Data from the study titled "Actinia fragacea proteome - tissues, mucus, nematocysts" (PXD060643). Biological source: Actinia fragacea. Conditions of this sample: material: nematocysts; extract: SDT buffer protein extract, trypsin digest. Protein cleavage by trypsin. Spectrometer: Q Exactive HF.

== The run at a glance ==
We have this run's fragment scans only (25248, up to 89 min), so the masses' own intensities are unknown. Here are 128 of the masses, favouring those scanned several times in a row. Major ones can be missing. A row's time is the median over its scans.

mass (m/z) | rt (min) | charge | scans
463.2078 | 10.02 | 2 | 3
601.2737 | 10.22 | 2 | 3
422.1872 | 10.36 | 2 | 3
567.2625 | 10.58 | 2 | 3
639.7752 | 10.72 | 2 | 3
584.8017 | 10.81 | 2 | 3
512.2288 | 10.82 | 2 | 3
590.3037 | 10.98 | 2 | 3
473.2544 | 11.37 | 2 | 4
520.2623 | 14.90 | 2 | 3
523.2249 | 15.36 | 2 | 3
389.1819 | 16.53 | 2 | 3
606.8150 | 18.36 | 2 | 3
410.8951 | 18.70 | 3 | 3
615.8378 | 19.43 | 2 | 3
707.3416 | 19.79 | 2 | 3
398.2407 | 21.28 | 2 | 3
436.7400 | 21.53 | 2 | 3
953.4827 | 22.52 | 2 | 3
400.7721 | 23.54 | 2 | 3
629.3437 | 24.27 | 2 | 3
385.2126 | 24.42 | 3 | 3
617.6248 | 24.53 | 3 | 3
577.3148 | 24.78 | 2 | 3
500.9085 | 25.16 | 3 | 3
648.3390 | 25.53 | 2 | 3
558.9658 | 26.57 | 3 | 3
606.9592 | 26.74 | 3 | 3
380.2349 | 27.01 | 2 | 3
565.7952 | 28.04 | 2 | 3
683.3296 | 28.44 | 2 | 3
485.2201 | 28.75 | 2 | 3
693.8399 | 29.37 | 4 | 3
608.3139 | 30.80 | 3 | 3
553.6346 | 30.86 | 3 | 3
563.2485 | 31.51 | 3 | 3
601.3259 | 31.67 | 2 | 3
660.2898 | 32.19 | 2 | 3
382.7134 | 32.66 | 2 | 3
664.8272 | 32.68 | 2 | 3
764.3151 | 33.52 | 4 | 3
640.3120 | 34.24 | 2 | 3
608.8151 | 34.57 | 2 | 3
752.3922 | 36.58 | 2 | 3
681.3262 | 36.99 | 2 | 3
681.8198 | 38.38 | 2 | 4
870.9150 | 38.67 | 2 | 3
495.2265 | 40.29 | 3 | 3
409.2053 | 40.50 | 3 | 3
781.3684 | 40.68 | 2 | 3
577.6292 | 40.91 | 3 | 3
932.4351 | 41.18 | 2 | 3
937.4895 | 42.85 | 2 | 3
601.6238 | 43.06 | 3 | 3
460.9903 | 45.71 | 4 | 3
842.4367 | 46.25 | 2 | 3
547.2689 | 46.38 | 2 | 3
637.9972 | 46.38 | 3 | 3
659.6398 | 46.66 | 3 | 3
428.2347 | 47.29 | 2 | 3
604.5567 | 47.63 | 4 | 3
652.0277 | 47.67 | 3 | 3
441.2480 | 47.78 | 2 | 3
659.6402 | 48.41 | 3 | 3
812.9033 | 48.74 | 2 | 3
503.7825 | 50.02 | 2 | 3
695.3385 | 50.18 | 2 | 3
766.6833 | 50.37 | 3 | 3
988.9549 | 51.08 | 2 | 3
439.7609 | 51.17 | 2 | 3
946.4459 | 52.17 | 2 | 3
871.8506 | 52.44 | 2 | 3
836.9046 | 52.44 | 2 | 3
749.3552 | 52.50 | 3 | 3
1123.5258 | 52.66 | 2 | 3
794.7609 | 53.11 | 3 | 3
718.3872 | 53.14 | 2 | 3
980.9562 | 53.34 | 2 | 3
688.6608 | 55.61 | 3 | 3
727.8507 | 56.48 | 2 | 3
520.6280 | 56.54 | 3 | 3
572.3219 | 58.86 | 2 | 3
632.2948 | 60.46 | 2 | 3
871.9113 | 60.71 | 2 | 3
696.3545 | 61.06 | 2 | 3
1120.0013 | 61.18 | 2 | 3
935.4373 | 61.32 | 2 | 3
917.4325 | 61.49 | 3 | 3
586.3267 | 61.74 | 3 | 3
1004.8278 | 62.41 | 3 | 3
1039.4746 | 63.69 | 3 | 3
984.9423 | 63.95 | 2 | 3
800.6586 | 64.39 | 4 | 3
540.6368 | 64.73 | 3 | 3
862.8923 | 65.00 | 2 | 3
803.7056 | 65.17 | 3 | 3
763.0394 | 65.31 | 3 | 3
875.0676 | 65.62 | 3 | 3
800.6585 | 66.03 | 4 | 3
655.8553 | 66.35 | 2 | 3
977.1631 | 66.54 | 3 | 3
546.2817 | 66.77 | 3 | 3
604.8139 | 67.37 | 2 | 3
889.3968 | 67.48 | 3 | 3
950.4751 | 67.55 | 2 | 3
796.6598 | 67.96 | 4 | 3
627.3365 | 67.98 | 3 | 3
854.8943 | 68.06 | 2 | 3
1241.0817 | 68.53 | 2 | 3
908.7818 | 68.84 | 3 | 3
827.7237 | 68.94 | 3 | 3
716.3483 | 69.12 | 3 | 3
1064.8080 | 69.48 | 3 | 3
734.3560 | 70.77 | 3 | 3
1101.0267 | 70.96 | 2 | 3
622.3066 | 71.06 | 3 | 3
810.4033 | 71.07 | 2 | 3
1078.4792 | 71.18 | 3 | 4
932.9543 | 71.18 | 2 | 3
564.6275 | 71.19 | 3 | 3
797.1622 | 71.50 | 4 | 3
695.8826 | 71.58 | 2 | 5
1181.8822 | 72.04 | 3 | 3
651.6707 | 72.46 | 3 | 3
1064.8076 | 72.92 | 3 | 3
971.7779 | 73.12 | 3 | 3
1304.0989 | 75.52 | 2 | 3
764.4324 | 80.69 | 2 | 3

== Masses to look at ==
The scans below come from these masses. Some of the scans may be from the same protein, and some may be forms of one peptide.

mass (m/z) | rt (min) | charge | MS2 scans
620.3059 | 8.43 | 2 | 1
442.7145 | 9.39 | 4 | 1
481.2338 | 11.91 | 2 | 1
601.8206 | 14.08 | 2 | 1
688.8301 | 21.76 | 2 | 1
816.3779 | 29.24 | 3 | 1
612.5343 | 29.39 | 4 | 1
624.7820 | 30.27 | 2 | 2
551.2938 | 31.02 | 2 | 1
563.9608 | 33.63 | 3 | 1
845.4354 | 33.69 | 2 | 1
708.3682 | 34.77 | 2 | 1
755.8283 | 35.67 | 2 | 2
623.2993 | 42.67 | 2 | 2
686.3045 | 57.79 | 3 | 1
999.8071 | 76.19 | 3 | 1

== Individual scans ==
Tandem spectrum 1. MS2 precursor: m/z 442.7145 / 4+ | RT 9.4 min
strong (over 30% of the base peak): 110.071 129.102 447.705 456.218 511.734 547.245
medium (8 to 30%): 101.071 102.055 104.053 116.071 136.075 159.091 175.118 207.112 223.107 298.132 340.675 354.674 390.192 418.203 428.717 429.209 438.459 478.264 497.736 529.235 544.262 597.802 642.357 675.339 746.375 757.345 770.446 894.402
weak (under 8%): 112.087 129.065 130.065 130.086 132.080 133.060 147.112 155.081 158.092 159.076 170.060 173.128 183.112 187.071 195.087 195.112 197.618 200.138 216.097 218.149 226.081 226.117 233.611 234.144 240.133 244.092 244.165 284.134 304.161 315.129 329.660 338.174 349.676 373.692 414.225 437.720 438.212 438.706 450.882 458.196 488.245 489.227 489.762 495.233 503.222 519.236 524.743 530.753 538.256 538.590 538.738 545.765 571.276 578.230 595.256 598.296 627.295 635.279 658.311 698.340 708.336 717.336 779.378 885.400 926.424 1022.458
Best match: HGRDEIADQAKENER, probability 99%
Annotation: b8^2+ 447.705; y4 547.245; immonium H 110.071; b9^2+ 511.734; y5 675.339; y1 175.118; y3 418.203; immonium Q 101.071; b5^2+ 298.132; b8 894.402; y14^3+ 544.262; b6^2+ 354.674; b7^2+ 390.192; y7-17^2+ 429.209; y7-18^2+ 428.717; y4-18 529.235; immonium E 102.055; y6 746.375; p-17^4+ 438.459; p-18^4+ 438.212; y5^2+ 338.174; y2 304.161; b4^2+ 233.611; b7 779.378; y5-17^2+ 329.660; p-17^4+ isotope 438.706; y9^2+ 530.753; b6 708.336; y7^2+ 437.720; b10-17^2+ 538.738; int DQ 244.092; immonium R-17 112.087; y8^2+ 495.233; int AK 200.138; y6^2+ 373.692; y1-17 158.092; int AD 187.071; b12^3+ 450.882; int AD-28 159.076; b9-17^2+ 503.222; y5-17 658.311; int GRDE 458.196; b9 1022.458; int ADQ 315.129; int DQ-28 216.097; b5 595.256; b5-17 578.230; b2 195.087

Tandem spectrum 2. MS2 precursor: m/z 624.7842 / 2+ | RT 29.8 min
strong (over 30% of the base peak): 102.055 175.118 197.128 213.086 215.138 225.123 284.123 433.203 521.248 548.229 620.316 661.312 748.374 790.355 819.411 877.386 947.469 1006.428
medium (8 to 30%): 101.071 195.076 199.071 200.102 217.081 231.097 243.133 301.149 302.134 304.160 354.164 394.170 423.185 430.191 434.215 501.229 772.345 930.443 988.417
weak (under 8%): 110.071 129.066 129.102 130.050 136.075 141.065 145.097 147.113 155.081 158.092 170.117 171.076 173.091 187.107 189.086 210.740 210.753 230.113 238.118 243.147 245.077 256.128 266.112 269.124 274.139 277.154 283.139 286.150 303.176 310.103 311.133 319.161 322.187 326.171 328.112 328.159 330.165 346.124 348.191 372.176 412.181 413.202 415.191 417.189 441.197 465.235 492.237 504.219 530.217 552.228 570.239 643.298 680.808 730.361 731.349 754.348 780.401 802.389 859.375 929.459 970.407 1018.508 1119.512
Best match: ELESELDEER, probability 99%
Annotation: y7 877.386; a2 215.138; y8 1006.428; y5 661.312; y4 548.229; a1 102.055; b2-18 225.123; y6 790.355; y3 433.203; y1 175.118; b2 243.133; y2 304.160; int ES-18 199.071; y8-18 988.417; int ES 217.081; b3-18 354.164; y7-18^2+ 430.191; y6-18 772.345; b4-18 441.197; int ESE-18 328.112; int ES-28 189.086; y7-18 859.375; y2-18 286.150; b5-18 570.239; b3 372.176; y1-17 158.092; int LES 330.165; y3-18 415.191; int ESE 346.124; y4-18 530.217; y9 1119.512; y5-18 643.298; int DE 245.077

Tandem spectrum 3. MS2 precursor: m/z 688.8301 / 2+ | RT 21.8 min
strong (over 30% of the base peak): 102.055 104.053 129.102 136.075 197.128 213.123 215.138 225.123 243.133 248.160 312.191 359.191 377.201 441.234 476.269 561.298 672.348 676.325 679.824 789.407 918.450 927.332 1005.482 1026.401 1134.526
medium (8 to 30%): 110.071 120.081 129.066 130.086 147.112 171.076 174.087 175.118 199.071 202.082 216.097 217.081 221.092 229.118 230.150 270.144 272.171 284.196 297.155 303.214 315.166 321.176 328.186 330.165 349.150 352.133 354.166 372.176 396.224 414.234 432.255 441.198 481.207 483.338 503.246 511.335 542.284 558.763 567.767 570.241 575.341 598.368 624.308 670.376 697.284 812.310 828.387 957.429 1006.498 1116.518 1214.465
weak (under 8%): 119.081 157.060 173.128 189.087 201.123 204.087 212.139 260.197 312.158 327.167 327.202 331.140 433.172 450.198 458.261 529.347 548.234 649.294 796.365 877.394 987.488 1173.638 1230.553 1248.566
Relative to scan 2, the neutral mass is about 128.09 Da heavier. Shared peaks include scan 2's b2 and b3. Moved by the same mass: that scan's y1 to 303.214 (y2 here), y2 to 432.255 (y3 here), y3 to 561.298 (y4 here), y4 to 676.325 (y5 here), y5 to 789.407 (y6 here).
Best match: ELESELDEERK, probability 99%
Annotation: a2 215.138; y8 1005.482; y1-18 129.102; y9 1134.526; p-18^2+ 679.824; y6 789.407; y5 676.325; b2 243.133; y4 561.298; y7 918.450; b2-18 225.123; a1 102.055; y1 147.112; y9^2+ 567.767; y8^2+ 503.246; b3-18 354.166; y9-18^2+ 558.763; int LES 330.165; b3 372.176; y9-18 1116.518; y3 432.255; y10^2+ 624.308; y2 303.214; b5-18 570.241; b4-18 441.198; y1-17 130.086; b10 1230.553

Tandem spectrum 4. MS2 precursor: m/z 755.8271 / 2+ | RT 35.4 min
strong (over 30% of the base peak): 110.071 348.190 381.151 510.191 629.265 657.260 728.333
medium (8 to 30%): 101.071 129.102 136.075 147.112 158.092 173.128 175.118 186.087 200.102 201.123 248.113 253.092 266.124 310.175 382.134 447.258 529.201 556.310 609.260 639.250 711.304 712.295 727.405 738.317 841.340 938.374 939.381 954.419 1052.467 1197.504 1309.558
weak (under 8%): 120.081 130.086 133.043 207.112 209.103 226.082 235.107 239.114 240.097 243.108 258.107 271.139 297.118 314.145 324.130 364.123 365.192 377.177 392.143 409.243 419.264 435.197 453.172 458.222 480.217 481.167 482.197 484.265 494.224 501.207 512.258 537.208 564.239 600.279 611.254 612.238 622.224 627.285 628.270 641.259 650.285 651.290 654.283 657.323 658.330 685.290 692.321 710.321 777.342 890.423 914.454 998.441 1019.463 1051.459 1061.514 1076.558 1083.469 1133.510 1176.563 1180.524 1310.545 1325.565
Best match: NAQNELEAM[Oxidation]MESK, probability 80% / NAQNELEAMM[Oxidation]ESK, probability 10%
Annotation (first sequence): y1-18 129.102; immonium Q 101.071; y8 954.419; a2 158.092; y10 1197.504; y7 841.340; y6 712.295; y1 147.112; b2 186.087; y11-18^2+ 654.283; b3 314.145; y8-64 890.423; y5 641.259; y10-64 1133.510; y9-64 1019.463; y1-17 130.086; y7-64 777.342; y9 1083.469; b3-17 297.118; y11 1325.565; y4 494.224

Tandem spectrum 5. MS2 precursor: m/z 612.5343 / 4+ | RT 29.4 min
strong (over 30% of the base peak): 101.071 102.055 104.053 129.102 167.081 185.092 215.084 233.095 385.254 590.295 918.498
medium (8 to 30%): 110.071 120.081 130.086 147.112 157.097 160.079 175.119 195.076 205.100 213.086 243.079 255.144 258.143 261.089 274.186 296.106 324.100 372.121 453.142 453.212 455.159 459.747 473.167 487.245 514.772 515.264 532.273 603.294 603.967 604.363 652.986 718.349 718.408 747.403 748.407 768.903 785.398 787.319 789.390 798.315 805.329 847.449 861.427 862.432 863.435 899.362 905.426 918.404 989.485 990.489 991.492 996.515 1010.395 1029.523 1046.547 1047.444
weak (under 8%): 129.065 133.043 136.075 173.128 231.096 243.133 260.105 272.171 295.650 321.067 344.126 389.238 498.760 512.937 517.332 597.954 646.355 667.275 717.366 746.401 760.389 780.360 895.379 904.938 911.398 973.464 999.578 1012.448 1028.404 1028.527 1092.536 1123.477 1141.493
Best match: EMETMQQHSDALQAENSKLEK, probability 99%
Annotation: a1 102.055; immonium Q 101.071; a2 233.095; y1-18 129.102; immonium M 104.053; b2-18 243.079; y7 847.449; y1 147.112; y9 1046.547; y9-17^2+ 515.264; y6 718.408; y9-17 1029.523; b4-18 473.167; immonium H 110.071; b3-18 372.121; y17^3+ 652.986; b2 261.089; y14^2+ 785.398; y8^2+ 459.747; y1-17 130.086; y9-18^2+ 514.772; y2-18 258.143; y5 604.363; y3 389.238; y9-18 1028.527; y4 517.332; y16-17^2+ 904.938
Probably mixed in: MTQDTLEEVR, 2+, precursor 611.29. Ions: y1 175.119; y2 274.186; y4 532.273; y6 746.401; y7 861.427; y8 989.485

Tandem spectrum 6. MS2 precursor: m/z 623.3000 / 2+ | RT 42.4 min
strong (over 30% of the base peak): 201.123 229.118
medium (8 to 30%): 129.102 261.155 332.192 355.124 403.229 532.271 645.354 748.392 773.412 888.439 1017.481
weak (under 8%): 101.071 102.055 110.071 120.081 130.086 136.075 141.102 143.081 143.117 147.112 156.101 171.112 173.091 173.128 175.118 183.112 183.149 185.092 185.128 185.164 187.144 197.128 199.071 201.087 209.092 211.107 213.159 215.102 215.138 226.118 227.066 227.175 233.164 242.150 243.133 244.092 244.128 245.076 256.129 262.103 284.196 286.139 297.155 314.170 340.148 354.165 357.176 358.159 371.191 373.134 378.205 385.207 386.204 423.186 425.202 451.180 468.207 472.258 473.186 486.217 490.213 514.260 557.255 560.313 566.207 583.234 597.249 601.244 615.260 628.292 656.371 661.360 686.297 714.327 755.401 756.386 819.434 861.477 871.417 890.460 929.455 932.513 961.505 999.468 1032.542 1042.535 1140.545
Best match: DLEDQLEAANK, probability 99%
Annotation: a2 201.123; b2 229.118; y8 888.439; y9 1017.481; y4 403.229; y6 645.354; y5 532.271; y1-18 129.102; y2 261.155; y3 332.192; int EDQ-18 355.124; y7 773.412; immonium E 102.055; int DQ 244.092; y1 147.112; b3 358.159; y7-17 756.386; int LEA 314.170; int EDQ 373.134; y9-18 999.468; y2-17 244.128; y5-18 514.260; immonium Q 101.071; y1-17 130.086; int LEAA 385.207; int LE 243.133; b4 473.186; int ED-18 227.066; int LEDQ 486.217; int LE-28 215.138; int ED 245.076; int DQL 357.176; y8-17 871.417; b3-18 340.148; y7-18 755.401; y7-18^2+ 378.205; int QLE 371.191; b5 601.244; b5-18 583.234; int QL 242.150; int EA 201.087; int EA-28 173.091; int AA 143.081; b6 714.327; y4-17 386.204; b2-18 211.107

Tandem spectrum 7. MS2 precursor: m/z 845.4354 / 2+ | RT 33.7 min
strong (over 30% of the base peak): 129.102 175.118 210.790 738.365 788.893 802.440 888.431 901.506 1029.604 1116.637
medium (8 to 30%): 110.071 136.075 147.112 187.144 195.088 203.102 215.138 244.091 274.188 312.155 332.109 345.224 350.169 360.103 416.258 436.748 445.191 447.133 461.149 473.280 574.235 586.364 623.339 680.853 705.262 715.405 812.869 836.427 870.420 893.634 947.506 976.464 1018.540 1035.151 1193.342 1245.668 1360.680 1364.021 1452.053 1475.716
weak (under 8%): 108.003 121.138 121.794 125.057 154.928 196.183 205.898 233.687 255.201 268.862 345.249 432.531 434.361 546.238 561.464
Best match: LTDDESKVSELQAVR, probability 99%
Annotation: y8 901.506; y7 802.440; y10 1116.637; y9 1029.604; y14^2+ 788.893; b8 888.431; y13^2+ 738.365; y1 175.118; p-18^2+ 836.427; y5 586.364; y6 715.405; b2 215.138; y12^2+ 680.853; b8-18 870.420; y11^2+ 623.339; y4 473.280; y13 1475.716; y11 1245.668; y2 274.188; y3 345.224; int TDDE 461.149; b5 574.235; a2 187.144; b4 445.191; int DDES 447.133; int TDD 332.109; b3-18 312.155; int DDE 360.103; a5 546.238

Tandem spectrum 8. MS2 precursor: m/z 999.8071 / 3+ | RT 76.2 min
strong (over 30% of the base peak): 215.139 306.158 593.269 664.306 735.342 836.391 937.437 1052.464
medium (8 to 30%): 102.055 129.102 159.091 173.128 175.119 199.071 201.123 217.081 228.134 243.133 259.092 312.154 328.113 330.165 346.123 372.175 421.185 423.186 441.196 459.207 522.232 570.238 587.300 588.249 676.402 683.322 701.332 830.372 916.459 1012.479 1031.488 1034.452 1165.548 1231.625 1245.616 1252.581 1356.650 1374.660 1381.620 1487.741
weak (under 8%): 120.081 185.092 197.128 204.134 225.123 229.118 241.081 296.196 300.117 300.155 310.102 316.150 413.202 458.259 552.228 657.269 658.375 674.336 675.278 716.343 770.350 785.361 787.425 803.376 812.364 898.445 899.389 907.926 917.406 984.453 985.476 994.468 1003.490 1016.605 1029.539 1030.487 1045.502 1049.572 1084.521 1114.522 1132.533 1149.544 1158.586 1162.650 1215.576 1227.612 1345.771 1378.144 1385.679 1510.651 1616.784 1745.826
Best match: ELSEELESLKSELEESIDTTAAATDMR, probability 99%
Annotation: y10 1052.464; y2 306.158; y6 664.306; y7 735.342; y9 937.437; y8 836.391; y5 593.269; a2 215.139; b2 243.133; int SE 217.081; int SEE 346.123; b5-18 570.238; y4 522.232; y12 1252.581; y11 1165.548; b5 588.249; b4-18 441.196; b3-18 312.154; b4 459.207; b12 1374.660; int SEE-18 328.113; a1 102.055; int EE 259.092; int SE-18 199.071; y10-18 1034.452; y1 175.119; int LS 201.123; b6-18 683.322; b3 330.165; int EEL 372.175; y3 421.185; b12-18 1356.650; y13 1381.620; b6 701.332; b9-18 1012.479; b11 1245.616; b13 1487.741; int LS-28 173.128; b7 830.372; b8-18 899.389; int ID 229.118; b8 917.406; b2-18 225.123; b16-18^2+ 907.926; int ESLK 458.259; y14 1510.651; b11-18 1227.612; b10 1158.586; y18^2+ 984.453; y15-18^2+ 803.376; b14 1616.784; y25^2+ 1378.144; int SID 316.150; y20^2+ 1084.521; b9 1030.487; int EE-18 241.081; b15 1745.826

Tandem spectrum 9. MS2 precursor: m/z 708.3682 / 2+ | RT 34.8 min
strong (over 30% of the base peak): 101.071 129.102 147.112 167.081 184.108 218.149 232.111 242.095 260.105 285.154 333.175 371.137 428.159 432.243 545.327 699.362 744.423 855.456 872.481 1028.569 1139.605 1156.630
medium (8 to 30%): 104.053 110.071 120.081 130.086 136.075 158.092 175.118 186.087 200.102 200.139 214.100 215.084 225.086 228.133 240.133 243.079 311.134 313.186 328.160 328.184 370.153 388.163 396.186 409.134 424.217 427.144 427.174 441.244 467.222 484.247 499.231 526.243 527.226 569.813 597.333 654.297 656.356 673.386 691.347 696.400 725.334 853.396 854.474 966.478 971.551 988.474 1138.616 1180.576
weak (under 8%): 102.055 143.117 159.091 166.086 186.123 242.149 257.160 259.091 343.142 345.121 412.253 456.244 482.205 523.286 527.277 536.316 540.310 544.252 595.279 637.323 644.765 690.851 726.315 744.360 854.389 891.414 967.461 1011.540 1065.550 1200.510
Best match: QMQGVQAQLVDAK, probability 99%
Annotation: y10 1028.569; b4-17 428.159; y2 218.149; b3-17 371.137; a1 101.071; p-18^2+ 699.362; y7 744.423; y3 333.175; y8 872.481; y1-18 129.102; a2 232.111; y5 545.327; y8-17 855.456; b2 260.105; y1 147.112; b2-18 242.095; y4 432.243; y11-17 1139.605; int QGV 285.154; y11 1156.630; y6 673.386; b5-17 527.226; y1-17 130.086; y11-18^2+ 569.813; b11-18 1180.576; b3-18 370.153; b8-18 853.396; b2-17 243.079; y9 971.551; y2-18 200.139; b3 388.163; int QG 186.087; int QAQ 328.160; b9-18 966.478; b5-18 526.243; y6-17 656.356; int QA 200.102; b4-18 427.174; b6-18 654.297; int QAQL 441.244; int VQ 228.133; y11-18 1138.616; int AQL 313.186; int QG-28 158.092; int LVD 328.184; y8-18 854.474; immonium M 104.053; b7-18 725.334; b10-18 1065.550; b9-17 967.461; y10-17 1011.540; int QLVD 456.244; b5 544.252; int QL 242.149; int AQLV 412.253; b7-17 726.315

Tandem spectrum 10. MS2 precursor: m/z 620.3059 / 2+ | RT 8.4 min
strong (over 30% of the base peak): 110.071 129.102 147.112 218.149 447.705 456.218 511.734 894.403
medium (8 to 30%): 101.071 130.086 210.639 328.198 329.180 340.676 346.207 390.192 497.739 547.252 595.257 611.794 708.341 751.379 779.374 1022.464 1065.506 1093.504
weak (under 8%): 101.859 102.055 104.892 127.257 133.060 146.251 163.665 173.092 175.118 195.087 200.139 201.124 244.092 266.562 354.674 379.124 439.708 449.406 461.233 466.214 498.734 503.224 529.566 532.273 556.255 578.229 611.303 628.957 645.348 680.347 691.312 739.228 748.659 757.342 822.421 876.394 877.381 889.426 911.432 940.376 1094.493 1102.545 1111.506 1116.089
Against scan 1, the neutral mass is about 528.23 Da lighter. Shared peaks include that scan's b6, b6^2+, b7, b7^2+, b8, b8^2+, b9 and b9^2+. Shifted by that mass: scan 1's y5 to 147.112 (y1 here), y6 to 218.149 (y2 here).
Best match: HGRDEIADQAK, probability 99%
Annotation: b8 894.403; b9^2+ 511.734; y1-18 129.102; b8^2+ 447.705; y1 147.112; y2 218.149; immonium H 110.071; y1-17 130.086; b9 1022.464; y3-17 329.180; b5 595.257; b7 779.374; a10 1065.506; p-17^2+ 611.794; b10^2+ 547.252; y3 346.207; b10 1093.504; immonium Q 101.071; y3-18 328.198; b7^2+ 390.192; b6 708.341; a7 751.379; b6^2+ 354.674; p-18^2+ 611.303; y10 1102.545; b2 195.087; a6 680.347; y5 532.273; b4 466.214; b8-17 877.381; y4 461.233; int DQ 244.092; b5-17 578.229; y2-18 200.139; b8-18 876.394; y6 645.348; b6-17 691.312; b9-17^2+ 503.224; y8 889.426; immonium E 102.055; y2-17 201.124

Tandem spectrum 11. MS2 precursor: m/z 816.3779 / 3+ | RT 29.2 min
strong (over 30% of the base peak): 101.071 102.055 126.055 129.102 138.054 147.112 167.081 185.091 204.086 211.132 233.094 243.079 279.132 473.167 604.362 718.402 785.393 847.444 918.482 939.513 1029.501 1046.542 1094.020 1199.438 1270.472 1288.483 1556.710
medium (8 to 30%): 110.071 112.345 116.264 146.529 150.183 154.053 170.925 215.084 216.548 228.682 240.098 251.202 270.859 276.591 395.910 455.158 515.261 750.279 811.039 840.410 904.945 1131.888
Same neutral mass as scan 5, in a different charge state and at about the same time. The peaks in common include that scan's y1, y5, y6, y7, y9 and y14^2+.
Best match: EMETMQQHSDALQAENSKLEK, probability 99%
Annotation: a2 233.094; y8 918.482; y1-18 129.102; y7 847.444; y9 1046.542; y18^2+ 1029.501; b11-18 1270.472; y19^2+ 1094.020; b10-18 1199.438; b4-18 473.167; a1 102.055; y5 604.362; y1 147.112; b2-18 243.079; y14^2+ 785.393; y6 718.402; immonium Q 101.071; b11 1288.483; y16-17^2+ 904.945; y15-18^2+ 840.410; immonium H 110.071; b6 750.279; y9-17^2+ 515.261

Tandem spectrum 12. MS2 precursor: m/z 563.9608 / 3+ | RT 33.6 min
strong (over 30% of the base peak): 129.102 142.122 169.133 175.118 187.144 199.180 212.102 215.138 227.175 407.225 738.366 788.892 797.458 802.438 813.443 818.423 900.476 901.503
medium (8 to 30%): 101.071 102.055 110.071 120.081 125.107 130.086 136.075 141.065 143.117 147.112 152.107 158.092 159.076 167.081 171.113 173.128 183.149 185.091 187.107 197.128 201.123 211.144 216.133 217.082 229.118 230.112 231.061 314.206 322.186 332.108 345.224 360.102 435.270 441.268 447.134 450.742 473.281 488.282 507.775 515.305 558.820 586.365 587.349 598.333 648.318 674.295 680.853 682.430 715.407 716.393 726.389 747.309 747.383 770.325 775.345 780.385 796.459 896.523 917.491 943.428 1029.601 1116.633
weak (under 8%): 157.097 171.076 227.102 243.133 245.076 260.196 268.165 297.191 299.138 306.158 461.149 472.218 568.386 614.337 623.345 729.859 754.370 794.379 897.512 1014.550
The same neutral mass as scan 7, at another charge and at about the same time. Shared peaks include scan 7's y7, y8, y9, y10, y11^2+, y12^2+, y13^2+ and y14^2+.
Best match: LTDDESKVSELQAVR, probability 99%
Annotation: y7 802.438; y8 901.503; a2 187.144; y14^2+ 788.892; y13^2+ 738.366; b2 215.138; y1 175.118; y4 473.281; y5 586.365; b2-18 197.128; y12^2+ 680.853; y3 345.224; int TDD 332.108; y6 715.407; y9^2+ 515.305; y10 1116.633; int DDE 360.102; y10^2+ 558.820; immonium E 102.055; y9 1029.601; y1-17 158.092; immonium Q 101.071; y14-17^2+ 780.385; int DDES 447.134; y11^2+ 623.345; y11-18^2+ 614.337; int TDDE 461.149; y13-17^2+ 729.859

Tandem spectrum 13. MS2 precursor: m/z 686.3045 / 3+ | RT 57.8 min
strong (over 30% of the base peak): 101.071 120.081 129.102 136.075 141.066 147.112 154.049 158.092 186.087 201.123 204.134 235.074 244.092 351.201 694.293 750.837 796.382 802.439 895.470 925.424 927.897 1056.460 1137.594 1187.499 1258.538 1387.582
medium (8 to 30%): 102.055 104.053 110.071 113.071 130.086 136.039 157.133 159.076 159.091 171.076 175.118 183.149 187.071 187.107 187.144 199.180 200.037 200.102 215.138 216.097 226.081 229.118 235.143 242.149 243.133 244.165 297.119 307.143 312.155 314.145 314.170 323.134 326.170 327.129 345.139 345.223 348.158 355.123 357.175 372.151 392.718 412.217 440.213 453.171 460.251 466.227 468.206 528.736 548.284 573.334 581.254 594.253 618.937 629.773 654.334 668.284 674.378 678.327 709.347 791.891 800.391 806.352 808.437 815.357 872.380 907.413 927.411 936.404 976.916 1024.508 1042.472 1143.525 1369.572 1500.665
Best match: NAQNELEAMMESKDDFGK, probability 99%
Annotation: a2 158.092; y9 1056.460; immonium Q 101.071; immonium F 120.081; b2 186.087; y1-18 129.102; y3 351.201; y10 1187.499; y8 925.424; y7 796.382; y2 204.134; y11 1258.538; int NE 244.092; y16-17^2+ 927.897; y12 1387.582; y13^2+ 750.837; y12^2+ 694.293; y1 147.112; b3 314.145; immonium M 104.053; y15^2+ 872.380; immonium E 102.055; int EL 243.133; y11^2+ 629.773; y16-18^2+ 927.411; int EL-28 215.138; y1-17 130.086; y14-18^2+ 806.352; int NE-18 226.081; b3-17 297.119; y5 581.254; int LEA 314.170; int NE-28 216.097; y4 466.227; y9^2+ 528.736; y10^2+ 594.253; y8-18 907.413; int AQ 200.102; int NEL 357.175; y13 1500.665; y6 709.347; y2-17 187.107; y12-18 1369.572; int QNE 372.151; y16^2+ 936.404; y14^2+ 815.357

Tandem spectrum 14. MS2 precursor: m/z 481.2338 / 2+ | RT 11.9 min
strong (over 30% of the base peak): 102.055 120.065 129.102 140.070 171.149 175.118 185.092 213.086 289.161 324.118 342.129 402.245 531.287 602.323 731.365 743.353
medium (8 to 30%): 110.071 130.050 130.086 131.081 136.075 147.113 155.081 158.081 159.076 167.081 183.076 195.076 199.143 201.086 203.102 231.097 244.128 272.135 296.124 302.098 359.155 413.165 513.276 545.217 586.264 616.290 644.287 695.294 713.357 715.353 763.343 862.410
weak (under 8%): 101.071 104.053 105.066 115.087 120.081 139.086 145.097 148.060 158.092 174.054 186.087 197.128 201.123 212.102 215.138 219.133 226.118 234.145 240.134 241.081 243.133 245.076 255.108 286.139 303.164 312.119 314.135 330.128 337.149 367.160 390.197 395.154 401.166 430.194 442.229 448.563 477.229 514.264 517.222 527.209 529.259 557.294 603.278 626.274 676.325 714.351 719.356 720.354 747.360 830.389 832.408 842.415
Best match: ETEAEINR, probability 99%
Annotation: y5 602.323; a1 102.055; y4 531.287; y3 402.245; y6 731.365; y2 289.161; b3-18 342.129; b2-18 213.086; y1 175.118; a2 203.102; int EA 201.086; y6-18 713.357; b2 231.097; y2-17 272.135; b4-18 413.165; int EA-18 183.076; y4-18 513.276; int EI 243.133; int EI-28 215.138; int EAE-18 312.119; int EAE 330.128; y1-17 158.092; y7 832.408; y4-17 514.264

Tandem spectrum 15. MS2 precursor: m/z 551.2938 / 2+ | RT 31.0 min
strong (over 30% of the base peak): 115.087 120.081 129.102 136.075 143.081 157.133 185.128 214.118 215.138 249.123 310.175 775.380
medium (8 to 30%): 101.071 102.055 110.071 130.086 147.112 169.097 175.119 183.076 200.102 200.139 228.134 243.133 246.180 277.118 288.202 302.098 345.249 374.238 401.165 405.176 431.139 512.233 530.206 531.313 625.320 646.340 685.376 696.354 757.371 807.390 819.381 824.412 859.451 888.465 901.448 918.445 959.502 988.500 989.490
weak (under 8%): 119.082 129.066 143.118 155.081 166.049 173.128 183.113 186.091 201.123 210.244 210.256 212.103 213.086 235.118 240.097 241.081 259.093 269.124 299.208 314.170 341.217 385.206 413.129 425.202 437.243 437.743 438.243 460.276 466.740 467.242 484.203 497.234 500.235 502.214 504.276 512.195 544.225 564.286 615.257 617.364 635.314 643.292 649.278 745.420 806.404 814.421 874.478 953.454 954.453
Best match: AAALEDADVVK, probability 99%
Annotation: b2 143.081; y7 775.380; b3 214.118; a2 115.087; y1-18 129.102; y1 147.112; y6 646.340; y8 888.465; immonium E 102.055; y9 959.502; y5 531.313; y2 246.180; y3 345.249; y1-17 130.086; y7-18 757.371; int DADV 401.165; int DAD 302.098; int EDAD 431.139; y4 460.276; int ALE 314.170; int AALE 385.206
Probably mixed in: LENQIDTLR, 2+, precursor 551.30. Ions: y1 175.119; b2 243.133; y2 288.202; y4 504.276; y5 617.364; y6 745.420; y8 988.500

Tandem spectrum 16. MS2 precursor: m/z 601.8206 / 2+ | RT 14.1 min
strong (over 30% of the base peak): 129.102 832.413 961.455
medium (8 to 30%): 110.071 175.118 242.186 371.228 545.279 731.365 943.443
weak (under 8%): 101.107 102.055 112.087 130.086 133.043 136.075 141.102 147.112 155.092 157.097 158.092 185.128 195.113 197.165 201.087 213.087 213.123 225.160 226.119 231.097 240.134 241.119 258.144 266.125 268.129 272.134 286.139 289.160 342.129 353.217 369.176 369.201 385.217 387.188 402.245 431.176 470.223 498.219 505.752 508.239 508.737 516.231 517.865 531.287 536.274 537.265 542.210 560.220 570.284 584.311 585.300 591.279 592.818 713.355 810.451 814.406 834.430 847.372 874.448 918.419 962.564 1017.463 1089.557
Relative to scan 14, the neutral mass is about 241.17 Da heavier. Shared peaks include scan 14's y1, y2, y3, y4, y6 and y7.
Best match: LKETEAEINR, probability 99%
Annotation: y8 961.455; y7 832.413; y9^2+ 545.279; b2 242.186; y8-18 943.443; y6 731.365; y1 175.118; b3 371.228; int KE-18 240.134; y3 402.245; y4 531.287; b3-18 353.217; y2-17 272.134; y2 289.160; y9-18^2+ 536.274; int KE 258.144; b2-17 225.160; y9 1089.557; immonium E 102.055; y6-18 713.355; y7-18 814.406; y1-17 158.092; int EA 201.087; immonium R-17 112.087; int ET-18 213.087; int ETEA 431.176; y3-17 385.217; p-18^2+ 592.818; y5-17 585.300; immonium K 101.107; y5-18 584.311; int ET 231.097

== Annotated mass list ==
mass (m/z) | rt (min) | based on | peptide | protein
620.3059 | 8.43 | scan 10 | HGRDEIADQAK | Myosin-10-like (A0A6P8J216)
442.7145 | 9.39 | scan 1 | HGRDEIADQAKENER | Myosin-10-like (A0A6P8J216)
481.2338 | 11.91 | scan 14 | ETEAEINR | Myosin-10-like (A0A6P8J216)
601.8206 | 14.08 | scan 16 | LKETEAEINR | Myosin-10-like (A0A6P8J216)
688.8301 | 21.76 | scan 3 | ELESELDEERK | Myosin-10-like (A0A6P8J216)
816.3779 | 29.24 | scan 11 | EMETMQQHSDALQAENSKLEK | Myosin-10-like (A0A6P8J216)
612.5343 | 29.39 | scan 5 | EMETMQQHSDALQAENSKLEK | Myosin-10-like (A0A6P8J216)
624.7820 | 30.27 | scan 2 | ELESELDEER | Myosin-10-like (A0A6P8J216)
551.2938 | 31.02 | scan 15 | AAALEDADVVK | Myosin-10-like (A0A6P8J216)
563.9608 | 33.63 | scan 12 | LTDDESKVSELQAVR | Myosin-10-like (A0A6P8J216)
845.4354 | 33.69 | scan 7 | LTDDESKVSELQAVR | Myosin-10-like (A0A6P8J216)
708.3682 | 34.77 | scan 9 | QMQGVQAQLVDAK | Myosin-10-like (A0A6P8J216)
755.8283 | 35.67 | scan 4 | NAQNELEAM[Oxidation]MESK (site uncertain) | Myosin-10-like (A0A6P8J216)
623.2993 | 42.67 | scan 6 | DLEDQLEAANK | Myosin-10-like (A0A6P8J216)
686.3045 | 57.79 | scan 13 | NAQNELEAMMESKDDFGK | Myosin-10-like (A0A6P8J216)
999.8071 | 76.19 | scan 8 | ELSEELESLKSELEESIDTTAAATDMR | Myosin-10-like (A0A6P8J216)

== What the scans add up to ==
- Scans 1, 2, 3, 4, 5, 6, 7, 8, 9, 10, 11, 12, 13, 14, 15 and 16: 14 peptides of Myosin-10-like (LOC116307794, A0A6P8J216, Actinia tenebrosa). These scans cover residues 1131-1157, 1256-1270, 1326-1335, 1353-1365, 1372-1382, 1388-1408, 1496-1513, 1588-1598, 1616-1626 and 1654-1668 of its 1961 residues.